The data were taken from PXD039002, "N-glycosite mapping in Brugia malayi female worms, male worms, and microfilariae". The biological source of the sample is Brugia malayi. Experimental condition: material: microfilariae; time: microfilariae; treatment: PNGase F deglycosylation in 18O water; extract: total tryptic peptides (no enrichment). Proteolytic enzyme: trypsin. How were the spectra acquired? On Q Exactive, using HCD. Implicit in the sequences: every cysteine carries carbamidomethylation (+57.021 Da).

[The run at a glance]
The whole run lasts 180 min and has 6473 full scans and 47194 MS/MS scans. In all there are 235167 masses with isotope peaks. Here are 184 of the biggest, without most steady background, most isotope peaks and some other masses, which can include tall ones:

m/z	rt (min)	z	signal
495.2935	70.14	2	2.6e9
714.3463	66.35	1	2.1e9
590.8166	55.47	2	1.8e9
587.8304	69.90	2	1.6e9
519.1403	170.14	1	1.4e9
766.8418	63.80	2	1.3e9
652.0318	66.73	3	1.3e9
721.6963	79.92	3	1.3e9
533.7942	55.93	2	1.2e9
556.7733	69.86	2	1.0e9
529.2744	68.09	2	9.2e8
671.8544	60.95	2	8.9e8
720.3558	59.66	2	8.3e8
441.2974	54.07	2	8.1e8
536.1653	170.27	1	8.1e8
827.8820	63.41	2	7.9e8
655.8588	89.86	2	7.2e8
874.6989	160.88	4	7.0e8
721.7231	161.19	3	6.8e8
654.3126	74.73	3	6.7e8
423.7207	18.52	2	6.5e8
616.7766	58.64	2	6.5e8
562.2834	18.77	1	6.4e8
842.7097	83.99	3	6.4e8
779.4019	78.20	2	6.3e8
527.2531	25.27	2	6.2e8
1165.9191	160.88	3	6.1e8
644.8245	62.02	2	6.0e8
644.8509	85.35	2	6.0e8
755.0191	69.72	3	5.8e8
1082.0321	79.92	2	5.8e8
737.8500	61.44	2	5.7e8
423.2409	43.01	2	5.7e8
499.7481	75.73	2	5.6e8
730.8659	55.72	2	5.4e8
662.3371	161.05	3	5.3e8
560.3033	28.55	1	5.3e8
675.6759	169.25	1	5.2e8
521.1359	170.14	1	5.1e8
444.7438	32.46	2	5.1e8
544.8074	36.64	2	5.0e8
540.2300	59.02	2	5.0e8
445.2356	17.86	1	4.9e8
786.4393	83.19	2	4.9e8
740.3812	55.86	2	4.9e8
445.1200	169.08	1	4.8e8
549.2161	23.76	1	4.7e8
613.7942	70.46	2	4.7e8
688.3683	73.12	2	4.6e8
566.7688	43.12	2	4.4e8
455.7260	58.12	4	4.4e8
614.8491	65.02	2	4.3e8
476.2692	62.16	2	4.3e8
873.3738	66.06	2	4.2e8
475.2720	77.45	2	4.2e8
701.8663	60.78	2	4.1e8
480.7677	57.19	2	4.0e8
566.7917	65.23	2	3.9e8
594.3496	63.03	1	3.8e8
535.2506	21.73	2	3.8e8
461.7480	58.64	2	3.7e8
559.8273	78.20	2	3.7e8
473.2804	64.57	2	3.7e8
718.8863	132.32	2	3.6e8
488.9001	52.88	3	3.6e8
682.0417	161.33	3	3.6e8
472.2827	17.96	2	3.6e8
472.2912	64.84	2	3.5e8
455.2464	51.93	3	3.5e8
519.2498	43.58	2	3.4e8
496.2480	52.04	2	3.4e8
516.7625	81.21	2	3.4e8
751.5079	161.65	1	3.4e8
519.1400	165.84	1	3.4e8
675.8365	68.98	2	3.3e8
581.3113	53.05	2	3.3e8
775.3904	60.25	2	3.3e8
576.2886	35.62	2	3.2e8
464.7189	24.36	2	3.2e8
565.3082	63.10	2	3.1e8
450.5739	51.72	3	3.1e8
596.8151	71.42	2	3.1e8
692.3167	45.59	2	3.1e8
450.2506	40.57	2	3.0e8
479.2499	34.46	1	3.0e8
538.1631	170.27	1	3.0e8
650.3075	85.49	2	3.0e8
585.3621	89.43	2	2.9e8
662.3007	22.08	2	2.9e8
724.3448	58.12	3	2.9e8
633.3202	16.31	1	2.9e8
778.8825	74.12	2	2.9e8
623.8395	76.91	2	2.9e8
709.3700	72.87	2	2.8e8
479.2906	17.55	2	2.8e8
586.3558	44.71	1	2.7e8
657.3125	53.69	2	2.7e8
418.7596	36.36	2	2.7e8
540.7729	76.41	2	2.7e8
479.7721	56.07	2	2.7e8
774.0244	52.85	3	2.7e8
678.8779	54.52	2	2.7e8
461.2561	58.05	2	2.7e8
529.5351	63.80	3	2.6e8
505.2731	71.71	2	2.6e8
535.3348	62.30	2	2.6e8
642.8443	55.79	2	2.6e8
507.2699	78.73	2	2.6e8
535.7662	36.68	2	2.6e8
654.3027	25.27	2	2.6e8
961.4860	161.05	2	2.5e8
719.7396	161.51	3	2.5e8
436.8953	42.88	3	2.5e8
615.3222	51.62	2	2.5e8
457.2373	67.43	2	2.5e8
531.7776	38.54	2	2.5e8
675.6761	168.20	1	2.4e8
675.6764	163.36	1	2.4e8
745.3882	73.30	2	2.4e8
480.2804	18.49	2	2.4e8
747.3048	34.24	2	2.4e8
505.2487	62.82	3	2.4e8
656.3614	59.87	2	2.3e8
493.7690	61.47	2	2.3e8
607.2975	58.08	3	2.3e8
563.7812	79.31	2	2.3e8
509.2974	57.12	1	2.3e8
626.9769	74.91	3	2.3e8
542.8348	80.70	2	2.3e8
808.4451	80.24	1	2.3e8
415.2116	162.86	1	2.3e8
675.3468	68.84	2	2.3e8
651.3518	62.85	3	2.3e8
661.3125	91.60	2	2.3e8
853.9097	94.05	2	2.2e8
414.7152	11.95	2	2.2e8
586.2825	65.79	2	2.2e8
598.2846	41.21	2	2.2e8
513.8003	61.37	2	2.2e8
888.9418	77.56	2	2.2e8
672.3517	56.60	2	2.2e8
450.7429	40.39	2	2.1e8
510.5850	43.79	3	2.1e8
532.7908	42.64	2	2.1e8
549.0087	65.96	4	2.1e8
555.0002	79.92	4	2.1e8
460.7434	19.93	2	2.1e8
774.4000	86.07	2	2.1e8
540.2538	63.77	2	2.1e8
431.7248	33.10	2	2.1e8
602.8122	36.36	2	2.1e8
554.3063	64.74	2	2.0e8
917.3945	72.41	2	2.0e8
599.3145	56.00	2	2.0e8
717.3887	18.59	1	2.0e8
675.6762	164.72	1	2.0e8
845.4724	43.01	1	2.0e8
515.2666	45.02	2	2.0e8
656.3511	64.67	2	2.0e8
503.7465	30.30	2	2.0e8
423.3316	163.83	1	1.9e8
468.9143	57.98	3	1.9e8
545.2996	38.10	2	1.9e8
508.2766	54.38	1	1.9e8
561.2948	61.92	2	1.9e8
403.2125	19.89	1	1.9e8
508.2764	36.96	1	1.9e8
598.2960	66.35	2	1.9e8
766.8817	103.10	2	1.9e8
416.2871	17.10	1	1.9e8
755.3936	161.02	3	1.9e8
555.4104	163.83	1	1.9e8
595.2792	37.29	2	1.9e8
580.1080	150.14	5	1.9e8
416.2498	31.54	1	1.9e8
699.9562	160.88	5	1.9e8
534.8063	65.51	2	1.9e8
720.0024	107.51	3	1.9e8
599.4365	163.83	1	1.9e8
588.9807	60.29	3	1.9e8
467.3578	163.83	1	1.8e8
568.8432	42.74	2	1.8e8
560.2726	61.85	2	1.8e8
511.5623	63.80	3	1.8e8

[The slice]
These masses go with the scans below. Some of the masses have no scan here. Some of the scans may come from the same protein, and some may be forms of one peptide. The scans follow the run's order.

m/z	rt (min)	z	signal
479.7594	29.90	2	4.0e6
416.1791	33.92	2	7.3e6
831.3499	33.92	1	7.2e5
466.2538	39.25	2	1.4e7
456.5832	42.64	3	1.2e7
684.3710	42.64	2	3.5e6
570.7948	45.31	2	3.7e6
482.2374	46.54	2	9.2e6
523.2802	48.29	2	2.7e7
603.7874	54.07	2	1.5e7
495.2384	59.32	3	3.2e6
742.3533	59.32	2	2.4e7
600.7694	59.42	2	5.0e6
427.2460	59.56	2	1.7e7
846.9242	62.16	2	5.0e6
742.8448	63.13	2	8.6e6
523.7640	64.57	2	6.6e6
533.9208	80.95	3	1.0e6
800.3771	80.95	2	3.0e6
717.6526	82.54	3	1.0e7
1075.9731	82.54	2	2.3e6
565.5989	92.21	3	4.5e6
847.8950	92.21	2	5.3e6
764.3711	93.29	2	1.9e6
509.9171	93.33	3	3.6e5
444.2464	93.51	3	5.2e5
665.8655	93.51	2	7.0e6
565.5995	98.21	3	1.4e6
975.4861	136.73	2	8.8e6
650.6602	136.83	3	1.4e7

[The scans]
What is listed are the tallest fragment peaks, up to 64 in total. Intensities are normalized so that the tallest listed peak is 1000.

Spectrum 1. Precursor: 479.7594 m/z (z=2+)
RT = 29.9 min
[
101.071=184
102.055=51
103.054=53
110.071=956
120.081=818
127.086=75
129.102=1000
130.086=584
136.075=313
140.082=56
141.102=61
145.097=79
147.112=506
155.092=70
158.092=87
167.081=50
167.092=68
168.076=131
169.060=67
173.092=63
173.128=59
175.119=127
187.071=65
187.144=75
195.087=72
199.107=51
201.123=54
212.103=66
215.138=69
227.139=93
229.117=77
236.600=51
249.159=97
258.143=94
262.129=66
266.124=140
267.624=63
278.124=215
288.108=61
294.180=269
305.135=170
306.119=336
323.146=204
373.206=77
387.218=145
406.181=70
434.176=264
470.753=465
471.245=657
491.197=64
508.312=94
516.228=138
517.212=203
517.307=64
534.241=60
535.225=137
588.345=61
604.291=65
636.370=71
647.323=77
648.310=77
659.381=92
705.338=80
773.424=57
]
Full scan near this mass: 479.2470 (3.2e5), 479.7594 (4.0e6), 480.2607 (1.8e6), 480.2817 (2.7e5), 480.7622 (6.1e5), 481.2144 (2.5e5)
Best candidate: QGHQTLFK (confidence 0.99)
Peak identities: a(1)+ 101.071 | H immonium 110.071 | F immonium 120.081 | y(1)-H2O+ 129.102 | y(1)-NH3+ 130.086 | y(1)+ 147.112 | a(2)+ 158.092 | GH-CO internal 167.092 | b(2)-H2O+ 168.076 | b(2)-NH3+ 169.060 | TL-CO internal 187.144 | GH internal 195.087 | TL internal 215.138 | HQ internal 266.124 | b(5)-H2O++ 267.624 | y(2)+ 294.180 | b(3)-H2O+ 305.135 | b(3)-NH3+ 306.119 | b(3)+ 323.146 | y(6)++ 387.218 | b(4)-NH3+ 434.176 | p-H2O++ 470.753 | p-NH3++ 471.245 | y(4)+ 508.312 | b(5)-H2O+ 534.241 | b(5)-NH3+ 535.225 | y(5)+ 636.370 | b(6)-H2O+ 647.323 | b(6)-NH3+ 648.310 | y(6)+ 773.424

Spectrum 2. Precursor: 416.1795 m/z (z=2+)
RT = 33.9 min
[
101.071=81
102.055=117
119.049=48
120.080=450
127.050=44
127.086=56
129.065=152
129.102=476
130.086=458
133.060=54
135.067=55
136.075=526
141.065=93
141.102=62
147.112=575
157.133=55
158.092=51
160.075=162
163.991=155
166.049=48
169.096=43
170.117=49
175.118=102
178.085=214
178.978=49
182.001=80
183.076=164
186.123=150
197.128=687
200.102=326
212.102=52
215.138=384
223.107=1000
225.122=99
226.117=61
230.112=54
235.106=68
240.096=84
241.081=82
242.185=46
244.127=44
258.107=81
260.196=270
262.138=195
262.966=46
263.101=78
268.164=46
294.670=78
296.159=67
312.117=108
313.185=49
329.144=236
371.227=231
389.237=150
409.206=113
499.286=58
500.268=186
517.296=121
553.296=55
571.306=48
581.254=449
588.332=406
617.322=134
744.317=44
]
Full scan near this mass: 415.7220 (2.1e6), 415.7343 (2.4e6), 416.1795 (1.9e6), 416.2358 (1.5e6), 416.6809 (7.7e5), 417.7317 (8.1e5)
Best candidate: SYGDFDK (confidence 0.98)
Peak identities: F immonium 120.080 | y(1)-H2O+ 129.102 | y(1)-NH3+ 130.086 | Y immonium 136.075 | y(1)+ 147.112 | a(2)+ 223.107 | y(2)-H2O+ 244.127 | y(2)+ 262.138 | y(3)+ 409.206 | y(5)+ 581.254 | y(6)+ 744.317

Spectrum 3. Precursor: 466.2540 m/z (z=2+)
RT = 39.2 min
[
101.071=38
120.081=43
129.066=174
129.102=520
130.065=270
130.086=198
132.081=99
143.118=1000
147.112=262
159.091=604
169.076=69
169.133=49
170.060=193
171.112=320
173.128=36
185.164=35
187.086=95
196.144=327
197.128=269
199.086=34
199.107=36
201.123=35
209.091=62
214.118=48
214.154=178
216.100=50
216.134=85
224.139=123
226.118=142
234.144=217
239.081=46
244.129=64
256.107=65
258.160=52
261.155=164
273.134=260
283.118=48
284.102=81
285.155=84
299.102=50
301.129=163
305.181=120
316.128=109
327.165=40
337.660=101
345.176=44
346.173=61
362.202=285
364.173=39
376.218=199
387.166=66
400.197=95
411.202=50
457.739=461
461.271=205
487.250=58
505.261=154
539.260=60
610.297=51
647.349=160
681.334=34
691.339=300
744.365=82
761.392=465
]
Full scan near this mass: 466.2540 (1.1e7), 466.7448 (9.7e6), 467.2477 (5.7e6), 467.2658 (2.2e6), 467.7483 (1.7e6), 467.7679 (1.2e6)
Best candidate: AVNWVTNK (confidence 0.99)
Peak identities: y(1)-H2O+ 129.102 | y(1)-NH3+ 130.086 | a(2)+ 143.118 | y(1)+ 147.112 | W immonium 159.091 | b(2)+ 171.112 | VT-CO internal 173.128 | VT internal 201.123 | VN internal 214.118 | y(2)-NH3+ 244.129 | y(2)+ 261.155 | NW-CO internal 273.134 | b(3)+ 285.155 | NW internal 301.129 | y(3)-NH3+ 345.176 | y(3)+ 362.202 | VNW internal 400.197 | p-NH3++ 457.739 | y(4)+ 461.271 | y(5)+ 647.349 | y(6)-NH3+ 744.365 | y(6)+ 761.392
Likely interfering peptide: QIWEAASK [z=2] - y(2)+ 234.144 | y(3)+ 305.181 | y(4)+ 376.218 | y(5)+ 505.261 | y(6)+ 691.339

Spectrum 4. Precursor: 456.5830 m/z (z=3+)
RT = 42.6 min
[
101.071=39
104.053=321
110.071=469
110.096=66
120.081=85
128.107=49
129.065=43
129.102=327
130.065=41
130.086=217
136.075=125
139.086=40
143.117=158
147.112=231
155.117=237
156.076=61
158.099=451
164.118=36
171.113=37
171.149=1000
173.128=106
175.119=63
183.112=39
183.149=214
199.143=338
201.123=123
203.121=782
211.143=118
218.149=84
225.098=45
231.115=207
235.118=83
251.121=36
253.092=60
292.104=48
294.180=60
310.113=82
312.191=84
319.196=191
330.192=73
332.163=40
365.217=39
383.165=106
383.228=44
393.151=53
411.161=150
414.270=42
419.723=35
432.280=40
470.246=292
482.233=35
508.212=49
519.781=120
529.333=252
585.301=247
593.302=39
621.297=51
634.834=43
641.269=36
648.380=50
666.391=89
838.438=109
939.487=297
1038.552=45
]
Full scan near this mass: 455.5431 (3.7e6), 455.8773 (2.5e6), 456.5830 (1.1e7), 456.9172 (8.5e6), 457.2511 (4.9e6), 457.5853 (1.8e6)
Best candidate: VVMVTGDHPITAK (confidence 0.99)
Peak identities: M immonium 104.053 | H immonium 110.071 | y(1)-H2O+ 129.102 | y(1)-NH3+ 130.086 | y(1)+ 147.112 | a(2)+ 171.149 | PI-CO internal 183.149 | b(2)+ 199.143 | y(2)-NH3+ 201.123 | VM-CO internal 203.121 | PI internal 211.143 | y(2)+ 218.149 | DH-CO internal 225.098 | VM internal 231.115 | HP internal 235.118 | DH internal 253.092 | PIT-H2O internal 294.180 | GDH internal 310.113 | PIT internal 312.191 | y(3)+ 319.196 | MVT internal 332.163 | PITA internal 383.228 | TGDH internal 411.161 | y(4)-H2O+ 414.270 | y(8)++ 419.723 | y(4)+ 432.280 | y(9)++ 470.246 | y(10)++ 519.781 | y(5)+ 529.333 | y(11)++ 585.301 | y(12)++ 634.834 | y(6)-H2O+ 648.380 | y(6)+ 666.391 | y(8)+ 838.438 | y(9)+ 939.487 | y(10)+ 1038.552

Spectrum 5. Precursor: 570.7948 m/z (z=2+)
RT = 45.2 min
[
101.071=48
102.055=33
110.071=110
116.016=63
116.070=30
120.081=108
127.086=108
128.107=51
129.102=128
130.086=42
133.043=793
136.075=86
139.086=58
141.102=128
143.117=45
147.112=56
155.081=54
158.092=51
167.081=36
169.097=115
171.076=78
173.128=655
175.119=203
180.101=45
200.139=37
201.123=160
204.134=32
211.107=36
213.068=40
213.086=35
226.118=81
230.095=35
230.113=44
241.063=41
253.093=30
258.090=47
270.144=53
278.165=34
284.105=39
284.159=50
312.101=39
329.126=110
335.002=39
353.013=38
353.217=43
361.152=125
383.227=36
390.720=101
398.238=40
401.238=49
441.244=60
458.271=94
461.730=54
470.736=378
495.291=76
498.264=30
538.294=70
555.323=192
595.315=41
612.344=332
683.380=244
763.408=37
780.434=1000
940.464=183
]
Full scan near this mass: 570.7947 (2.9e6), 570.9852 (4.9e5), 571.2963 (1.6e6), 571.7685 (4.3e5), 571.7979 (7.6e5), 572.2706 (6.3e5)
Best candidate: not identified

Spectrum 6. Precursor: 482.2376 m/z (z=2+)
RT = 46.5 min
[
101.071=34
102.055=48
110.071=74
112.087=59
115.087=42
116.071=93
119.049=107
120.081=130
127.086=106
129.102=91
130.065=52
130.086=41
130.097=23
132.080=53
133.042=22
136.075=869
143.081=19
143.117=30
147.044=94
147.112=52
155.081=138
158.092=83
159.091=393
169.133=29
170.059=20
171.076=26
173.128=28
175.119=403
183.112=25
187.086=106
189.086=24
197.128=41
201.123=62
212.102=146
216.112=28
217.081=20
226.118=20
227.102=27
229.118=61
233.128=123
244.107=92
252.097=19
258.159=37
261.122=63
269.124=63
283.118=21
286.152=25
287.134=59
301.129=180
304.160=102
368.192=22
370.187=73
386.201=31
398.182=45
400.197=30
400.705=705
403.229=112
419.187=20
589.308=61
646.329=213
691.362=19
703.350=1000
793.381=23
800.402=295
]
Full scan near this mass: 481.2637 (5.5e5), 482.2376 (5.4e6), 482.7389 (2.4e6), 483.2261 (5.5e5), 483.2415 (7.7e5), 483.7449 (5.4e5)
Best candidate: YPGGWVER (confidence 0.99)
Peak identities: E immonium 102.055 | R-NH3 immonium 112.087 | PG-CO internal 127.086 | Y immonium 136.075 | PG internal 155.081 | y(1)-NH3+ 158.092 | W immonium 159.091 | y(1)+ 175.119 | VE-CO internal 201.123 | PGG internal 212.102 | GW-CO internal 216.112 | VE internal 229.118 | a(2)+ 233.128 | GW internal 244.107 | b(2)+ 261.122 | y(2)-H2O+ 286.152 | y(2)-NH3+ 287.134 | GGW internal 301.129 | y(2)+ 304.160 | y(3)-NH3+ 386.201 | PGGW internal 398.182 | GGWV internal 400.197 | y(7)++ 400.705 | y(3)+ 403.229 | y(4)+ 589.308 | y(5)+ 646.329 | y(6)+ 703.350 | y(7)+ 800.402

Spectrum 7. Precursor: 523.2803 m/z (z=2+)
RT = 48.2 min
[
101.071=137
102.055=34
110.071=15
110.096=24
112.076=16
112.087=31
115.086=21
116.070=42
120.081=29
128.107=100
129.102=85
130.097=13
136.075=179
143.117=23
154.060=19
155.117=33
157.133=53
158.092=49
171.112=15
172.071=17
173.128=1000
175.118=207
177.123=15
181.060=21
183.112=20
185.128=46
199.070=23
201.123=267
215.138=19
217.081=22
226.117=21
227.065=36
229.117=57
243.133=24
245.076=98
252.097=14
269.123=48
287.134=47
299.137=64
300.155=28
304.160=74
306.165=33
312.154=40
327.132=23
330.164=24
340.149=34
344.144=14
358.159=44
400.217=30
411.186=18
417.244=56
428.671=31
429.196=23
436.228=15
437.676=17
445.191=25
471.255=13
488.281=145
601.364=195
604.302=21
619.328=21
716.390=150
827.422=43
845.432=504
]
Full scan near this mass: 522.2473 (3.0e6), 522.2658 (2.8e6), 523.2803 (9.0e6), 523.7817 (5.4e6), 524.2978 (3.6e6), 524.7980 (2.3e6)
Best candidate: TVEDIAIER (confidence 0.99)
Peak identities: E immonium 102.055 | R-NH3 immonium 112.087 | IA-CO internal 157.133 | y(1)-NH3+ 158.092 | a(2)+ 173.128 | y(1)+ 175.118 | b(2)-H2O+ 183.112 | IA internal 185.128 | b(2)+ 201.123 | IE-CO internal 215.138 | ED-CO internal 217.081 | ED-H2O internal 227.065 | VE internal 229.117 | IE internal 243.133 | ED internal 245.076 | y(2)-NH3+ 287.134 | DIA internal 300.155 | y(2)+ 304.160 | b(3)-H2O+ 312.154 | b(3)+ 330.164 | EDI-H2O internal 340.149 | VED internal 344.144 | EDI internal 358.159 | y(3)-NH3+ 400.217 | y(3)+ 417.244 | EDIA internal 429.196 | b(4)+ 445.191 | y(4)-NH3+ 471.255 | y(4)+ 488.281 | y(5)+ 601.364 | y(6)+ 716.390 | y(7)-H2O+ 827.422 | y(7)+ 845.432

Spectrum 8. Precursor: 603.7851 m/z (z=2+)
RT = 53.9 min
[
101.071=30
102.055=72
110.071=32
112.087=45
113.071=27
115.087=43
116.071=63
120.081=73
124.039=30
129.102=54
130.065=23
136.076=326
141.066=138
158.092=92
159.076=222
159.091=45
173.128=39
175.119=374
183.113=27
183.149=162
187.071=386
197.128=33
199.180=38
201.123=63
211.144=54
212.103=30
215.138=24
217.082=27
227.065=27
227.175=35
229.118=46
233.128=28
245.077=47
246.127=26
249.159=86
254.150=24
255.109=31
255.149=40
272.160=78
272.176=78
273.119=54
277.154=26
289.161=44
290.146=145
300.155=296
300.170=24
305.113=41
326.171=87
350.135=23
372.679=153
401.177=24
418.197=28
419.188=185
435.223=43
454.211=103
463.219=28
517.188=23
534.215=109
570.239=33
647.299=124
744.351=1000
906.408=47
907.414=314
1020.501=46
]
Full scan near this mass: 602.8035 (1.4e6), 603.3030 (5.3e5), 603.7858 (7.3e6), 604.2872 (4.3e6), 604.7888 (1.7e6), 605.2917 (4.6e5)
Best candidate: GEIYPLDEDR (confidence 0.99)
Peak identities: E immonium 102.055 | R-NH3 immonium 112.087 | Y immonium 136.076 | y(1)-NH3+ 158.092 | a(2)+ 159.076 | y(1)+ 175.119 | PL-CO internal 183.149 | b(2)+ 187.071 | LD-CO internal 201.123 | PL internal 211.144 | DE-CO internal 217.082 | DE-H2O internal 227.065 | LD internal 229.118 | DE internal 245.077 | IY-CO internal 249.159 | a(3)+ 272.160 | y(2)-NH3+ 273.119 | IY internal 277.154 | y(2)+ 290.146 | b(3)+ 300.155 | PLD internal 326.171 | y(6)++ 372.679 | y(3)-H2O+ 401.177 | y(3)+ 419.188 | a(4)+ 435.223 | y(7)++ 454.211 | b(4)+ 463.219 | y(4)-NH3+ 517.188 | y(4)+ 534.215 | PLDED internal 570.239 | y(5)+ 647.299 | y(6)+ 744.351 | y(7)+ 907.414 | y(8)+ 1020.501

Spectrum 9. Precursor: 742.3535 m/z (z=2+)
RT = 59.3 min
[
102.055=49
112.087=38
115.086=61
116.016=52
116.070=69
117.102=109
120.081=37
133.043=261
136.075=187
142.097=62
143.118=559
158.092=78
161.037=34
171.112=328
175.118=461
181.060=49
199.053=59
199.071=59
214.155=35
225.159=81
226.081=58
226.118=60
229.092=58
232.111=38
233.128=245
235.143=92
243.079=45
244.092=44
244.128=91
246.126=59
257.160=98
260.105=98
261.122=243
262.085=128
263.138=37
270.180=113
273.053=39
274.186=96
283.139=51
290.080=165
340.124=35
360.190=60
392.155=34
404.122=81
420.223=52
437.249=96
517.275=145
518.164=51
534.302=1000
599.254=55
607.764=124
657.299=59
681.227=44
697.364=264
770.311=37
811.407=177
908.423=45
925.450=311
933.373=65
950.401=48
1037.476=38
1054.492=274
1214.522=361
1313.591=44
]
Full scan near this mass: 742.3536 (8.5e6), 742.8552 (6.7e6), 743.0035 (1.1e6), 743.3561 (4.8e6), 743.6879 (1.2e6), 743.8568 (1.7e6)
Best candidate: GLVCENNYPYVR (confidence 0.99)
Peak identities: E immonium 102.055 | R-NH3 immonium 112.087 | C(cam) immonium 133.043 | Y immonium 136.075 | a(2)+ 143.118 | y(1)-NH3+ 158.092 | b(2)+ 171.112 | y(1)+ 175.118 | EN-H2O internal 226.081 | NN internal 229.092 | VC-CO internal 232.111 | YP-CO internal 233.128 | YV-CO internal 235.143 | EN internal 244.092 | y(2)-NH3+ 257.160 | VC internal 260.105 | YP internal 261.122 | CE-CO internal 262.085 | YV internal 263.138 | b(3)+ 270.180 | y(2)+ 274.186 | CE internal 290.080 | PYV internal 360.190 | NNY internal 392.155 | CEN internal 404.122 | y(3)-NH3+ 420.223 | y(3)+ 437.249 | y(4)-NH3+ 517.275 | CENN internal 518.164 | y(4)+ 534.302 | y(9)-NH3++ 599.254 | y(9)++ 607.764 | y(10)++ 657.299 | y(5)+ 697.364 | b(7)-NH3+ 770.311 | y(6)+ 811.407 | y(7)-NH3+ 908.423 | y(7)+ 925.450 | b(8)-NH3+ 933.373 | b(8)+ 950.401 | y(8)+ 1054.492 | y(9)+ 1214.522 | y(10)+ 1313.591

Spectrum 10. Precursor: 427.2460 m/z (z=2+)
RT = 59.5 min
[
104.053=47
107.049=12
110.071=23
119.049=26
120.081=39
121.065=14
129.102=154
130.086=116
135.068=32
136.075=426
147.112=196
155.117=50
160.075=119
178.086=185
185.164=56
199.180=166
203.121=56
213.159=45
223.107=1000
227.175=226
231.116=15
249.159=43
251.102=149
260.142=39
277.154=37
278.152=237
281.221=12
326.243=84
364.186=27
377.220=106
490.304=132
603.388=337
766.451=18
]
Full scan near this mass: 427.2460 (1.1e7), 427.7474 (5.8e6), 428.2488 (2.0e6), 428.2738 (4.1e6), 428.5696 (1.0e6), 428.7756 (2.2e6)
Best candidate: SYLLVMK (confidence 0.99)
Peak identities: M immonium 104.053 | y(1)-H2O+ 129.102 | y(1)-NH3+ 130.086 | Y immonium 136.075 | y(1)+ 147.112 | LV-CO internal 185.164 | LL-CO internal 199.180 | VM-CO internal 203.121 | LV internal 213.159 | a(2)+ 223.107 | LL internal 227.175 | VM internal 231.116 | YL-CO internal 249.159 | b(2)+ 251.102 | y(2)-H2O+ 260.142 | YL internal 277.154 | y(2)+ 278.152 | LLV internal 326.243 | b(3)+ 364.186 | y(3)+ 377.220 | y(4)+ 490.304 | y(5)+ 603.388 | y(6)+ 766.451

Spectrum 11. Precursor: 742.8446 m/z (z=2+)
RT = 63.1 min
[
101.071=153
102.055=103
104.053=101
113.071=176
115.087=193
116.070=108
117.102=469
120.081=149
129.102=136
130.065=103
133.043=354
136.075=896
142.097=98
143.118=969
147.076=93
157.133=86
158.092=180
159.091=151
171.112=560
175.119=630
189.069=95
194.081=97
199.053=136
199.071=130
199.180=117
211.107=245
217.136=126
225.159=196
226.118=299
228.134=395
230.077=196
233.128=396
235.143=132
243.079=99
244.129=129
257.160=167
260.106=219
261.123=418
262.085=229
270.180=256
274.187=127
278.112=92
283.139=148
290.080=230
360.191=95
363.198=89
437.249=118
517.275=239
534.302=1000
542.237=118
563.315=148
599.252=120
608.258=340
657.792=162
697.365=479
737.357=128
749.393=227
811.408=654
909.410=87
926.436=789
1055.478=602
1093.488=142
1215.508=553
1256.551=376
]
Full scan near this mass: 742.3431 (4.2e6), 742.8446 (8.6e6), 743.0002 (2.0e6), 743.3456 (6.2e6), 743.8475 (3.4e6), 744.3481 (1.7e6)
Against scan 9, the neutral mass is about 0.98 Da heavier. The peaks in common include scan 9's b(2)+, b(3)+, y(1)+, y(2)+, y(3)+, y(4)+, y(5)+ and y(6)+. Shifted by that mass, divided by the ion's charge: scan 9's y(7)+ to 926.436, y(8)+ to 1055.478, y(9)+ to 1215.508, y(9)++ to 608.258, y(10)++ to 657.792.
Best candidate: GLVCEN[+0.9840]NYPYVR (confidence 0.95)
Peak identities: E immonium 102.055 | C(cam) immonium 133.043 | Y immonium 136.075 | a(2)+ 143.118 | y(1)-NH3+ 158.092 | b(2)+ 171.112 | y(1)+ 175.119 | N[+0.9840]N internal 230.077 | YP-CO internal 233.128 | y(2)-NH3+ 257.160 | VC internal 260.106 | YP internal 261.123 | CE-CO internal 262.085 | b(3)+ 270.180 | y(2)+ 274.187 | NY internal 278.112 | CE internal 290.080 | PYV internal 360.191 | y(3)+ 437.249 | y(4)-NH3+ 517.275 | y(4)+ 534.302 | y(9)-H2O++ 599.252 | y(9)++ 608.258 | y(10)++ 657.792 | y(5)+ 697.365 | y(6)+ 811.408 | y(7)-NH3+ 909.410 | y(7)+ 926.436 | y(8)+ 1055.478 | y(9)+ 1215.508

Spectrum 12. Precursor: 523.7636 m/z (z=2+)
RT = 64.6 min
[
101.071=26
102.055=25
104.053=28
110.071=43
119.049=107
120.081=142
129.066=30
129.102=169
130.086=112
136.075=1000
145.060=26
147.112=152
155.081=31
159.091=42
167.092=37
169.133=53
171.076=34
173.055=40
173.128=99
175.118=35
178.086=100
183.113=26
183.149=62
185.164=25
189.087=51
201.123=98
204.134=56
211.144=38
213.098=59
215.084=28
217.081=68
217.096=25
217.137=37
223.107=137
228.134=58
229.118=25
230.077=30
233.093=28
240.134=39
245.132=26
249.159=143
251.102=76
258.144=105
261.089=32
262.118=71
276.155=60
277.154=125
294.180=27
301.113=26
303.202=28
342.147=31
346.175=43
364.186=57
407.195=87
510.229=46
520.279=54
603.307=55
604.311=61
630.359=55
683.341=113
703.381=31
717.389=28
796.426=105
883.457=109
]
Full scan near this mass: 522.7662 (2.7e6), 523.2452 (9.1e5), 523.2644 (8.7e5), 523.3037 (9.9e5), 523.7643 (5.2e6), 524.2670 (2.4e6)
Best candidate: YSIYLMEK (confidence 0.99)
Peak identities: E immonium 102.055 | M immonium 104.053 | y(1)-H2O+ 129.102 | y(1)-NH3+ 130.086 | Y immonium 136.075 | y(1)+ 147.112 | SI-CO internal 173.128 | SI-H2O internal 183.113 | SI internal 201.123 | LM-CO internal 217.137 | a(2)+ 223.107 | b(2)-H2O+ 233.093 | LM internal 245.132 | IY-CO internal 249.159 | b(2)+ 251.102 | y(2)-H2O+ 258.144 | ME internal 261.089 | y(2)+ 276.155 | IY internal 277.154 | b(3)-H2O+ 346.175 | b(3)+ 364.186 | y(3)+ 407.195 | y(4)+ 520.279 | y(5)+ 683.341 | y(6)+ 796.426 | y(7)+ 883.457

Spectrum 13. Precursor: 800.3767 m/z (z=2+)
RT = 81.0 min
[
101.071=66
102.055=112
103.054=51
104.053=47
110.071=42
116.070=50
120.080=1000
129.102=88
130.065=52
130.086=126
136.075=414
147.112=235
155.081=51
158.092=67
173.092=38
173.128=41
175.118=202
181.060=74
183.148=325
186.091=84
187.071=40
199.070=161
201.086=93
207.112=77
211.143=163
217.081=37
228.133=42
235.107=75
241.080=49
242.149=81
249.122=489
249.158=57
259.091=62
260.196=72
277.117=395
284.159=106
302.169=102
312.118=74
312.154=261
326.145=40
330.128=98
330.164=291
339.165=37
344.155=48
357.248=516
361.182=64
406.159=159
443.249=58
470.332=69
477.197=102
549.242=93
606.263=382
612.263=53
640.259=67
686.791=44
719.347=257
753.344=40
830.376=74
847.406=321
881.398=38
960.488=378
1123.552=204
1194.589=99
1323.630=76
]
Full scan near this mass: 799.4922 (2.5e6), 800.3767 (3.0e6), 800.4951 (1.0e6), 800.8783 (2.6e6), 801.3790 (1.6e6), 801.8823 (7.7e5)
Best candidate: FEEAYLQLGGMGER (confidence 0.99)
Peak identities: Q immonium 101.071 | E immonium 102.055 | M immonium 104.053 | F immonium 120.080 | Y immonium 136.075 | y(1)-NH3+ 158.092 | EA-CO internal 173.092 | y(1)+ 175.118 | GE internal 187.071 | EA internal 201.086 | AY-CO internal 207.112 | LGG internal 228.133 | AY internal 235.107 | EE-H2O internal 241.080 | LQ internal 242.149 | a(2)+ 249.122 | EE internal 259.091 | b(2)+ 277.117 | EEA-H2O internal 312.118 | EEA internal 330.128 | y(3)-NH3+ 344.155 | y(3)+ 361.182 | b(3)+ 406.159 | b(4)+ 477.197 | y(5)+ 549.242 | y(6)+ 606.263 | a(5)+ 612.263 | b(5)+ 640.259 | y(7)+ 719.347 | b(6)+ 753.344 | y(8)-NH3+ 830.376 | y(8)+ 847.406 | b(7)+ 881.398 | y(9)+ 960.488 | y(10)+ 1123.552 | y(11)+ 1194.589 | y(12)+ 1323.630

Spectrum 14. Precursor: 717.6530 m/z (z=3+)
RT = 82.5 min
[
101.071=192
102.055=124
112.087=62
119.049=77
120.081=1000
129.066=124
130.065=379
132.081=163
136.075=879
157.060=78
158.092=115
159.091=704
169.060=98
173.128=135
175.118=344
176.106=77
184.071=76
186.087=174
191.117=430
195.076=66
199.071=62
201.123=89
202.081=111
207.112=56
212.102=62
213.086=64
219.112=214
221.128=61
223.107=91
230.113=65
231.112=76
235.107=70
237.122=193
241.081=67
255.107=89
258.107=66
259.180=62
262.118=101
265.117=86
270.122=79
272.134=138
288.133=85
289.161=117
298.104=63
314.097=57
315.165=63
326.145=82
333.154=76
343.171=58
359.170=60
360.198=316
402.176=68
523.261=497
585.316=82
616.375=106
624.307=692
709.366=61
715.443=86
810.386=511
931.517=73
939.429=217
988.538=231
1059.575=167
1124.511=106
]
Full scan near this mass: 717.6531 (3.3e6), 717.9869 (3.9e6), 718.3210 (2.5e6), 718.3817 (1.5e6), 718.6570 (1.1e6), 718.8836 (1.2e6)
Best candidate: AFNSLEDSYGQEWTYANR (confidence 0.99)
Peak identities: Q immonium 101.071 | E immonium 102.055 | R-NH3 immonium 112.087 | F immonium 120.081 | Y immonium 136.075 | y(1)-NH3+ 158.092 | W immonium 159.091 | SL-CO internal 173.128 | y(1)+ 175.118 | NS-H2O internal 184.071 | GQ internal 186.087 | a(2)+ 191.117 | SL internal 201.123 | NS internal 202.081 | YA-CO internal 207.112 | b(2)+ 219.112 | QE-CO internal 230.113 | YA internal 235.107 | TY-CO internal 237.122 | QE internal 258.107 | FN internal 262.118 | TY internal 265.117 | WT-H2O internal 270.122 | y(2)-NH3+ 272.134 | WT internal 288.133 | y(2)+ 289.161 | NSL internal 315.165 | b(3)+ 333.154 | y(3)-NH3+ 343.171 | y(3)+ 360.198 | b(4)-H2O+ 402.176 | y(4)+ 523.261 | y(5)+ 624.307 | y(6)+ 810.386 | y(7)+ 939.429 | y(9)+ 1124.511

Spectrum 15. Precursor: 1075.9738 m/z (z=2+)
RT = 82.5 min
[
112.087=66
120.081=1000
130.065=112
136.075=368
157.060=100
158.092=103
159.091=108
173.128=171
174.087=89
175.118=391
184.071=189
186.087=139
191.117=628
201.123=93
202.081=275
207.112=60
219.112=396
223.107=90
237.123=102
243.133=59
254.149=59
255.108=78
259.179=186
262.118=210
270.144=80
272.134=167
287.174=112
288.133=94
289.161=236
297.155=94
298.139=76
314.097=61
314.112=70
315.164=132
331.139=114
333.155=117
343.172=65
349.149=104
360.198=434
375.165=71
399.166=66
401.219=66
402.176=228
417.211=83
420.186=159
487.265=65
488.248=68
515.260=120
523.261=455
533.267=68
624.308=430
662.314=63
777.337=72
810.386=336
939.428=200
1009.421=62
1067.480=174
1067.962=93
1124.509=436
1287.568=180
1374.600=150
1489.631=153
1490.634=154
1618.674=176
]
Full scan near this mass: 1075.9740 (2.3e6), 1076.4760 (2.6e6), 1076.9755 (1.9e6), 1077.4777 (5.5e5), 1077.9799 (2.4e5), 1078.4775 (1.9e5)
Same neutral mass as scan 14, in a different charge state and at about the same time. Shared peaks include scan 14's y(1)+, y(2)+, y(3)+, y(4)+, y(5)+, y(6)+, y(7)+ and y(9)+.
Best candidate: AFNSLEDSYGQEWTYANR (confidence 0.99)
Peak identities: R-NH3 immonium 112.087 | F immonium 120.081 | Y immonium 136.075 | y(1)-NH3+ 158.092 | W immonium 159.091 | SL-CO internal 173.128 | NS-CO internal 174.087 | y(1)+ 175.118 | NS-H2O internal 184.071 | GQ internal 186.087 | a(2)+ 191.117 | SL internal 201.123 | NS internal 202.081 | b(2)+ 219.112 | LE internal 243.133 | FN internal 262.118 | y(2)-NH3+ 272.134 | WT internal 288.133 | y(2)+ 289.161 | NSL-H2O internal 297.155 | NSL internal 315.164 | FNS-H2O internal 331.139 | b(3)+ 333.155 | y(3)-NH3+ 343.172 | FNS internal 349.149 | y(3)+ 360.198 | b(4)-H2O+ 402.176 | b(4)+ 420.186 | b(5)-H2O+ 515.260 | y(4)+ 523.261 | b(5)+ 533.267 | y(5)+ 624.308 | b(6)+ 662.314 | b(7)+ 777.337 | y(6)+ 810.386 | y(7)+ 939.428 | b(9)-H2O+ 1009.421 | y(8)+ 1067.480 | y(9)+ 1124.509 | y(10)+ 1287.568 | y(11)+ 1374.600 | y(12)+ 1489.631 | y(12)+ iso1 1490.634 | y(13)+ 1618.674

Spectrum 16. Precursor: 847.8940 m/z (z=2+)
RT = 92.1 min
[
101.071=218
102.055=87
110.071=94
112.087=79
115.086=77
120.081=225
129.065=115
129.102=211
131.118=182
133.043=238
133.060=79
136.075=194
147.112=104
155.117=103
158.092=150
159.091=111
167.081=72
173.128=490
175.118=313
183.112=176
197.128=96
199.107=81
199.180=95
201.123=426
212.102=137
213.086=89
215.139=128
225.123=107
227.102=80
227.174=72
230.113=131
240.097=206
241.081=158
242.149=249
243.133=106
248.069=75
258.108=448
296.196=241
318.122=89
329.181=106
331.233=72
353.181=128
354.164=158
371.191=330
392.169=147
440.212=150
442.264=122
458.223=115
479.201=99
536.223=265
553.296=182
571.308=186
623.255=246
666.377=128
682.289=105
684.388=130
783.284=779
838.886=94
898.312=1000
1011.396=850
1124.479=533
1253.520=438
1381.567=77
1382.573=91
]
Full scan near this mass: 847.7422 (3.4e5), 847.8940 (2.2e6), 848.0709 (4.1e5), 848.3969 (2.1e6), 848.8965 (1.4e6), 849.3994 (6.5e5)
Best candidate: LSIQELLDCSGSGCR (confidence 0.99)
Peak identities: Q immonium 101.071 | E immonium 102.055 | R-NH3 immonium 112.087 | C(cam) immonium 133.043 | y(1)-NH3+ 158.092 | a(2)+ 173.128 | y(1)+ 175.118 | b(2)-H2O+ 183.112 | LL-CO internal 199.180 | b(2)+ 201.123 | EL-CO internal 215.139 | EL-H2O internal 225.123 | LL internal 227.174 | QE-CO internal 230.113 | QE-H2O internal 240.097 | IQ internal 242.149 | EL internal 243.133 | CS internal 248.069 | QE internal 258.108 | b(3)-H2O+ 296.196 | y(2)-NH3+ 318.122 | SIQ internal 329.181 | IQE-H2O internal 353.181 | IQE internal 371.191 | y(3)+ 392.169 | b(4)+ 442.264 | SIQE internal 458.223 | y(4)+ 479.201 | y(5)+ 536.223 | b(5)-H2O+ 553.296 | b(5)+ 571.308 | y(6)+ 623.255 | b(6)-H2O+ 666.377 | y(12)-H2O++ 682.289 | b(6)+ 684.388 | y(7)+ 783.284 | p-H2O++ 838.886 | y(8)+ 898.312 | y(9)+ 1011.396 | y(10)+ 1124.479 | y(11)+ 1253.520 | y(12)+ 1381.567 | y(12)+ iso1 1382.573

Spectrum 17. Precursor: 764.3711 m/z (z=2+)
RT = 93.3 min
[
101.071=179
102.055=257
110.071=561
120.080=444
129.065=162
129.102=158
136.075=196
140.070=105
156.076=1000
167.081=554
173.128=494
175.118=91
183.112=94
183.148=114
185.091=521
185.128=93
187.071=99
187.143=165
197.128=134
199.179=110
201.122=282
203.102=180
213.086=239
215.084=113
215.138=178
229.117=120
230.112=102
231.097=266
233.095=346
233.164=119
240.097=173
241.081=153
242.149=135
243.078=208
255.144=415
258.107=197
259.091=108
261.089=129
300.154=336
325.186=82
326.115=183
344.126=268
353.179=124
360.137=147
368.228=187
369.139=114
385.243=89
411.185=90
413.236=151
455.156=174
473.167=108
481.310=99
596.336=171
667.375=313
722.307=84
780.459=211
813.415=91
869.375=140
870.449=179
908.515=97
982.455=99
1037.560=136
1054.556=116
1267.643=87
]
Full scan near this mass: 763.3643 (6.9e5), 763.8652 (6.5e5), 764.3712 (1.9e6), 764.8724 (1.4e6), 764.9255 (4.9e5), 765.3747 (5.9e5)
Best candidate: EMTEEQLADIIVH (confidence 0.99)
Peak identities: Q immonium 101.071 | a(1)+ 102.055 | H immonium 110.071 | y(1)+ 156.076 | a(2)+ 233.095 | b(2)-H2O+ 243.078 | y(2)+ 255.144 | b(2)+ 261.089 | LAD internal 300.154 | y(6)-H2O++ 325.186 | b(3)-H2O+ 344.126 | TEE internal 360.137 | y(3)+ 368.228 | LADI internal 413.236 | b(4)-H2O+ 473.167 | y(4)+ 481.310 | y(5)+ 596.336 | y(6)+ 667.375 | y(7)+ 780.459 | y(8)+ 908.515 | y(9)+ 1037.560 | y(11)+ 1267.643

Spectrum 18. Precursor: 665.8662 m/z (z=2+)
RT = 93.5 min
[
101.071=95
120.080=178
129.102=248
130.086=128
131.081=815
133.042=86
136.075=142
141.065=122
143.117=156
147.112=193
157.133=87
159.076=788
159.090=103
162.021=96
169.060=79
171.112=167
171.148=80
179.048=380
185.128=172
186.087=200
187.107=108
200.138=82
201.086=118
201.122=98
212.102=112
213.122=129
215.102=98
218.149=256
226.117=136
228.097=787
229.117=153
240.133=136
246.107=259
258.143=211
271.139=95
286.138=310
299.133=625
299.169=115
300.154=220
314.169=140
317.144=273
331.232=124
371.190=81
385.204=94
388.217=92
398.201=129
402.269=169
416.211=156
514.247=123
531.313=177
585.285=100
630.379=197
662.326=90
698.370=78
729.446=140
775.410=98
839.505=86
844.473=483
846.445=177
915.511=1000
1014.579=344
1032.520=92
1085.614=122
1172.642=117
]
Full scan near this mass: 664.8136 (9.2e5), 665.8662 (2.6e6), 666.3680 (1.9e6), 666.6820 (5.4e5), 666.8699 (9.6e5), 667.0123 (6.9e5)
Best candidate: SASAVADVVEALAK (confidence 0.99)
Peak identities: y(1)-H2O+ 129.102 | y(1)-NH3+ 130.086 | a(2)+ 131.081 | b(2)-H2O+ 141.065 | AV-CO internal 143.117 | y(1)+ 147.112 | AL-CO internal 157.133 | b(2)+ 159.076 | AV internal 171.112 | AL internal 185.128 | DV-CO internal 187.107 | y(2)-H2O+ 200.138 | EA internal 201.086 | y(2)-NH3+ 201.122 | DV internal 215.102 | y(2)+ 218.149 | b(3)-H2O+ 228.097 | VE internal 229.117 | SAV-H2O internal 240.133 | b(3)+ 246.107 | SAV internal 258.143 | VAD internal 286.138 | b(4)-H2O+ 299.133 | VEA internal 300.154 | DVV internal 314.169 | b(4)+ 317.144 | y(3)+ 331.232 | VADV internal 385.204 | a(5)+ 388.217 | b(5)-H2O+ 398.201 | y(4)+ 402.269 | b(5)+ 416.211 | y(5)+ 531.313 | y(6)+ 630.379 | y(7)+ 729.446 | y(8)+ 844.473 | y(9)+ 915.511 | y(10)+ 1014.579 | y(11)+ 1085.614 | y(12)+ 1172.642

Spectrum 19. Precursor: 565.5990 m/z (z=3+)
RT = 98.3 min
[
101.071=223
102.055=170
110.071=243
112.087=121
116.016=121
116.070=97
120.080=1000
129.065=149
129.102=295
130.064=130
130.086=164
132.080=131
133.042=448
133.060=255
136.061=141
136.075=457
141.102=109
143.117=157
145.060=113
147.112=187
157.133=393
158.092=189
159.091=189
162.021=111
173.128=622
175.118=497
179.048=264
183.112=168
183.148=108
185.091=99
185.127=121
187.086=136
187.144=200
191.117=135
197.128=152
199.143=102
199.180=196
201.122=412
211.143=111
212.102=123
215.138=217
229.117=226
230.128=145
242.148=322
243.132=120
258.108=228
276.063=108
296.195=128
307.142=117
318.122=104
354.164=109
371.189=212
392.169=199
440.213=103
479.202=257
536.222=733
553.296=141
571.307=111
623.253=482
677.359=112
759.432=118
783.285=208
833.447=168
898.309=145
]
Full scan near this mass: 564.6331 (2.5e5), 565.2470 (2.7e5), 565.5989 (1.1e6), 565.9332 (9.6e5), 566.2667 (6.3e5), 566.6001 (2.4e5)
The same neutral mass as scan 16, in a different charge state, but 6 min later. Shared peaks include that scan's b(5)+, y(1)+, y(3)+, y(4)+, y(5)+, y(6)+, y(7)+ and y(8)+.
Best candidate: LSIQELLDCSGSGCR (confidence 0.99)
Peak identities: Q immonium 101.071 | E immonium 102.055 | R-NH3 immonium 112.087 | C(cam) immonium 133.042 | y(1)-NH3+ 158.092 | a(2)+ 173.128 | y(1)+ 175.118 | b(2)-H2O+ 183.112 | b(2)+ 201.122 | b(3)-H2O+ 296.195 | y(2)-NH3+ 318.122 | IQE internal 371.189 | y(3)+ 392.169 | y(4)+ 479.202 | y(5)+ 536.222 | b(5)-H2O+ 553.296 | b(5)+ 571.307 | y(6)+ 623.253 | y(7)+ 783.285 | y(8)+ 898.309

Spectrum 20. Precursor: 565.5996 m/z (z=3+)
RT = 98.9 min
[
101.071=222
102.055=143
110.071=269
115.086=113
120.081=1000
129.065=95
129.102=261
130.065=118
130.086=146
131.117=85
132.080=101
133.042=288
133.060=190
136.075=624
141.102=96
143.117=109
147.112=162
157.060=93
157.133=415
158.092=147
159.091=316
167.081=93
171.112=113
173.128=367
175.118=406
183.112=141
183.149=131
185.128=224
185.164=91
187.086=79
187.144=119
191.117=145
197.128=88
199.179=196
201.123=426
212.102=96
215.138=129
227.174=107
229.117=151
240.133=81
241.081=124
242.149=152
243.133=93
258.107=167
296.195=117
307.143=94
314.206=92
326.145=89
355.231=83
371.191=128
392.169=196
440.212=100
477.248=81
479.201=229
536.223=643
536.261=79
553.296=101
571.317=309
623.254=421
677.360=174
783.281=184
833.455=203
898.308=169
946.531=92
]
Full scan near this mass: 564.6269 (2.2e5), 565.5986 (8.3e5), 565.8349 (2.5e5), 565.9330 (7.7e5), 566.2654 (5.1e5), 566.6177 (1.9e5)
Same precursor as scan 19. Shared peaks include scan 19's b(2)+, y(1)+, y(3)+, y(4)+, y(5)+, y(6)+, y(7)+ and y(8)+.
Best candidate: LSIQELLDCSGSGCR (confidence 0.99)
Peak identities: Q immonium 101.071 | E immonium 102.055 | C(cam) immonium 133.042 | y(1)-NH3+ 158.092 | a(2)+ 173.128 | y(1)+ 175.118 | b(2)-H2O+ 183.112 | b(2)+ 201.123 | b(3)-H2O+ 296.195 | b(3)+ 314.206 | IQE internal 371.191 | y(3)+ 392.169 | y(4)+ 479.201 | y(5)+ 536.223 | b(5)-H2O+ 553.296 | y(6)+ 623.254 | y(7)+ 783.281 | y(8)+ 898.308

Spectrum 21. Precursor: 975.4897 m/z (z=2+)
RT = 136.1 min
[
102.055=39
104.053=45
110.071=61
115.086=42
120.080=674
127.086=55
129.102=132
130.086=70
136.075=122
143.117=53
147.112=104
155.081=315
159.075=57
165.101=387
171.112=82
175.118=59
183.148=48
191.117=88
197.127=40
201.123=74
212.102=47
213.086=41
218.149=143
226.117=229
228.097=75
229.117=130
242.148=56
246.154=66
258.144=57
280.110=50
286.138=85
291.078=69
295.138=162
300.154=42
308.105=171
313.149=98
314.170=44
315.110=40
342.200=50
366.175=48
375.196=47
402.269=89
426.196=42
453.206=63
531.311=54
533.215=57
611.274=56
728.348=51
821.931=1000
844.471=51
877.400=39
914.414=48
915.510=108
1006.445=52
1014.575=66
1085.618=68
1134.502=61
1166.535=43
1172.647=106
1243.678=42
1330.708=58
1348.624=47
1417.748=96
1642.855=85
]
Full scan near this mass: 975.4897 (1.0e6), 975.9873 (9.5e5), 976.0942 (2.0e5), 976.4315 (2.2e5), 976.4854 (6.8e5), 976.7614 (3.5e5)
Against scan 18, this peptide measures about 619.25 Da heavier. Shared peaks include scan 18's y(2)+, y(4)+, y(5)+, y(8)+, y(9)+, y(10)+, y(11)+ and y(12)+.
Best candidate: FCPGASSASAVADVVEALAK (confidence 0.99)
Peak identities: E immonium 102.055 | F immonium 120.080 | PG-CO internal 127.086 | y(1)-H2O+ 129.102 | y(1)-NH3+ 130.086 | AV-CO internal 143.117 | y(1)+ 147.112 | PG internal 155.081 | AS internal 159.075 | AV internal 171.112 | y(2)-NH3+ 201.123 | y(2)+ 218.149 | PGA internal 226.117 | VE internal 229.117 | AVA internal 242.148 | SAV internal 258.144 | a(2)+ 280.110 | VAD internal 286.138 | VEA internal 300.154 | b(2)+ 308.105 | PGAS internal 313.149 | DVV internal 314.170 | CPG internal 315.110 | y(4)+ 402.269 | y(5)+ 531.311 | b(5)+ 533.215 | y(18)++ 821.931 | y(8)+ 844.471 | y(9)+ 915.510 | y(10)+ 1014.575 | y(11)+ 1085.618 | y(12)+ 1172.647 | y(13)+ 1243.678 | y(14)+ 1330.708 | y(15)+ 1417.748 | y(18)+ 1642.855

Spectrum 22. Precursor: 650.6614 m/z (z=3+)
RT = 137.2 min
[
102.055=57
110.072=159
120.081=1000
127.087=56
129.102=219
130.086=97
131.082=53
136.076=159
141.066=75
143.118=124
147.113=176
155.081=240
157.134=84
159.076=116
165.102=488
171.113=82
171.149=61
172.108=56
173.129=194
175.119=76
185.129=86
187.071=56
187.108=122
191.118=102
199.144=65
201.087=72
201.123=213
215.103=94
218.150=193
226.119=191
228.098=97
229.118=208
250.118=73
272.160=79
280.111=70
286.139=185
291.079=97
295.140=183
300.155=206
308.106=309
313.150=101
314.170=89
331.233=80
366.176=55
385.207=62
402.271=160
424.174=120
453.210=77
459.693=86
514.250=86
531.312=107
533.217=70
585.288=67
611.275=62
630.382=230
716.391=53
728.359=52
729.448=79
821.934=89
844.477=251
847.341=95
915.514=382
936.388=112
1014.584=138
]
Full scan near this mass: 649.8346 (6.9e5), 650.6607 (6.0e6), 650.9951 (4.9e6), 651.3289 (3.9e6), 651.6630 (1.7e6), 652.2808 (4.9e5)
The same neutral mass as scan 21, at another charge. Recurring here: scan 21's y(1)+, y(2)+, y(4)+, y(5)+, y(8)+, y(9)+, y(10)+ and y(18)++.
Best candidate: FCPGASSASAVADVVEALAK (confidence 0.99)
Peak identities: E immonium 102.055 | F immonium 120.081 | PG-CO internal 127.087 | y(1)-H2O+ 129.102 | y(1)-NH3+ 130.086 | AS-CO internal 131.082 | AS-H2O internal 141.066 | AV-CO internal 143.118 | y(1)+ 147.113 | PG internal 155.081 | AL-CO internal 157.134 | AS internal 159.076 | AV internal 171.113 | VV-CO internal 171.149 | AL internal 185.129 | AD internal 187.071 | DV-CO internal 187.108 | VV internal 199.144 | EA internal 201.087 | y(2)-NH3+ 201.123 | DV internal 215.103 | y(2)+ 218.150 | PGA internal 226.119 | VE internal 229.118 | a(2)+ 280.111 | VAD internal 286.139 | VEA internal 300.155 | b(2)+ 308.106 | PGAS internal 313.150 | DVV internal 314.170 | y(3)+ 331.233 | VADV internal 385.207 | y(4)+ 402.271 | y(5)+ 531.312 | b(5)+ 533.217 | y(6)+ 630.382 | y(7)+ 729.448 | y(18)++ 821.934 | y(8)+ 844.477 | b(9)-H2O+ 847.341 | y(9)+ 915.514 | b(10)+ 936.388 | y(10)+ 1014.584

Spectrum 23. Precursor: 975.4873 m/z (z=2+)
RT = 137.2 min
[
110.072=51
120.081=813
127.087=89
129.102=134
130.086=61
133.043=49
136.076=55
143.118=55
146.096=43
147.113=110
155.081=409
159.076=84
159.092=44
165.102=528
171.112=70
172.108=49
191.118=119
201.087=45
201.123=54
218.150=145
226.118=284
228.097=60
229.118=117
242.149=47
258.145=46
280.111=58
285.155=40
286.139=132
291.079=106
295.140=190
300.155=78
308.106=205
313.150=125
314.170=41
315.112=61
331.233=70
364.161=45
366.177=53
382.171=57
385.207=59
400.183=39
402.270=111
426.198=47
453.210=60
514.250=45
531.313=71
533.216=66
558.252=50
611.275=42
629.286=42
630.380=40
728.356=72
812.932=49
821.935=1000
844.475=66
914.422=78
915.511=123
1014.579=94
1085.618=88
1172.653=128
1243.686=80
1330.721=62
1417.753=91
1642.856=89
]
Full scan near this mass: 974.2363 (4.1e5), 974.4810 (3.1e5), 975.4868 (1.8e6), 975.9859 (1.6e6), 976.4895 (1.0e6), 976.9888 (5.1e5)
Same neutral mass as scan 22, in a different charge state and at about the same time. The peaks in common include scan 22's y(3)+, y(4)+, y(5)+, y(6)+, y(8)+, y(9)+, y(10)+ and y(18)++.
Best candidate: FCPGASSASAVADVVEALAK (confidence 0.99)
Peak identities: F immonium 120.081 | PG-CO internal 127.087 | y(1)-H2O+ 129.102 | y(1)-NH3+ 130.086 | C(cam) immonium 133.043 | AV-CO internal 143.118 | y(1)+ 147.113 | PG internal 155.081 | AS internal 159.076 | AV internal 171.112 | EA internal 201.087 | y(2)-NH3+ 201.123 | y(2)+ 218.150 | PGA internal 226.118 | VE internal 229.118 | AVA internal 242.149 | SAV internal 258.145 | a(2)+ 280.111 | VAD internal 286.139 | VEA internal 300.155 | b(2)+ 308.106 | PGAS internal 313.150 | DVV internal 314.170 | CPG internal 315.112 | y(3)+ 331.233 | VADV internal 385.207 | PGASS internal 400.183 | y(4)+ 402.270 | y(5)+ 531.313 | b(5)+ 533.216 | y(6)+ 630.380 | y(18)-H2O++ 812.932 | y(18)++ 821.935 | y(8)+ 844.475 | y(9)+ 915.511 | y(10)+ 1014.579 | y(11)+ 1085.618 | y(12)+ 1172.653 | y(13)+ 1243.686 | y(14)+ 1330.721 | y(15)+ 1417.753 | y(18)+ 1642.856

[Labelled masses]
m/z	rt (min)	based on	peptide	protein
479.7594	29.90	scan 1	QGHQTLFK	CPL-6
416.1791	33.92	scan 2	SYGDFDK	CPL-6
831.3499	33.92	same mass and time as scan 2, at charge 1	SYGDFDK	CPL-6
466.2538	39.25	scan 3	AVNWVTNK	CPL-6
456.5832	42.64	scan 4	VVMVTGDHPITAK	bma-eat-6
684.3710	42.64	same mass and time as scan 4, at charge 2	VVMVTGDHPITAK	bma-eat-6
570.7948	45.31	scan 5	unknown	-
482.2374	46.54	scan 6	YPGGWVER	bma-eat-6
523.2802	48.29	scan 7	TVEDIAIER	bma-eat-6
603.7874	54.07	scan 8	GEIYPLDEDR	bma-eat-6
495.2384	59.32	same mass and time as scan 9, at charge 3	GLVCENNYPYVR	CPL-6
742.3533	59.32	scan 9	GLVCENNYPYVR	CPL-6
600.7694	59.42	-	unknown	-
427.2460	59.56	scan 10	SYLLVMK	bma-eat-6
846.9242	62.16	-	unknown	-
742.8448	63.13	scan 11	GLVCEN[+0.9840]NYPYVR	CPL-6
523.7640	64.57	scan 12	YSIYLMEK	CPL-6
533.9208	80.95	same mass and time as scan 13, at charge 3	FEEAYLQLGGMGER	bma-eat-6
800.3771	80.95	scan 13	FEEAYLQLGGMGER	bma-eat-6
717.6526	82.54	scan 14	AFNSLEDSYGQEWTYANR	bma-eat-6
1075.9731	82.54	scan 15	AFNSLEDSYGQEWTYANR	bma-eat-6
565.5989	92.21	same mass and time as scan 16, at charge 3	LSIQELLDCSGSGCR	CPL-6
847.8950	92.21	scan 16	LSIQELLDCSGSGCR	CPL-6
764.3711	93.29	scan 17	EMTEEQLADIIVH	bma-eat-6
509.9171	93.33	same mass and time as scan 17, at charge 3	EMTEEQLADIIVH	bma-eat-6
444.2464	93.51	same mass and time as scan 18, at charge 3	SASAVADVVEALAK	CPL-6
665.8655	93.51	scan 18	SASAVADVVEALAK	CPL-6
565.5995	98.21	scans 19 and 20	LSIQELLDCSGSGCR	CPL-6
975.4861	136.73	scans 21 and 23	FCPGASSASAVADVVEALAK	CPL-6
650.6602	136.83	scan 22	FCPGASSASAVADVVEALAK	CPL-6

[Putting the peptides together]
- Scans 1, 2, 3, 9, 11, 12, 16, 18, 19, 20, 21, 22 and 23: 8 peptides of Cathepsin L-like cysteine proteinase (CPL-6, Q6E7B6). These scans cover residues 139-146, 160-179, 188-217, 219-230 and 253-260 of its 345 residues.
- Scans 4, 6, 7, 8, 10, 13, 14, 15 and 17: 8 peptides of Sodium/potassium-transporting ATPase subunit alpha (bma-eat-6, A0A0K0J331). These scans cover residues 491-497, 514-523, 527-540, 602-614, 629-637, 661-673, 883-900 and 1001-1008 of its 1012 residues.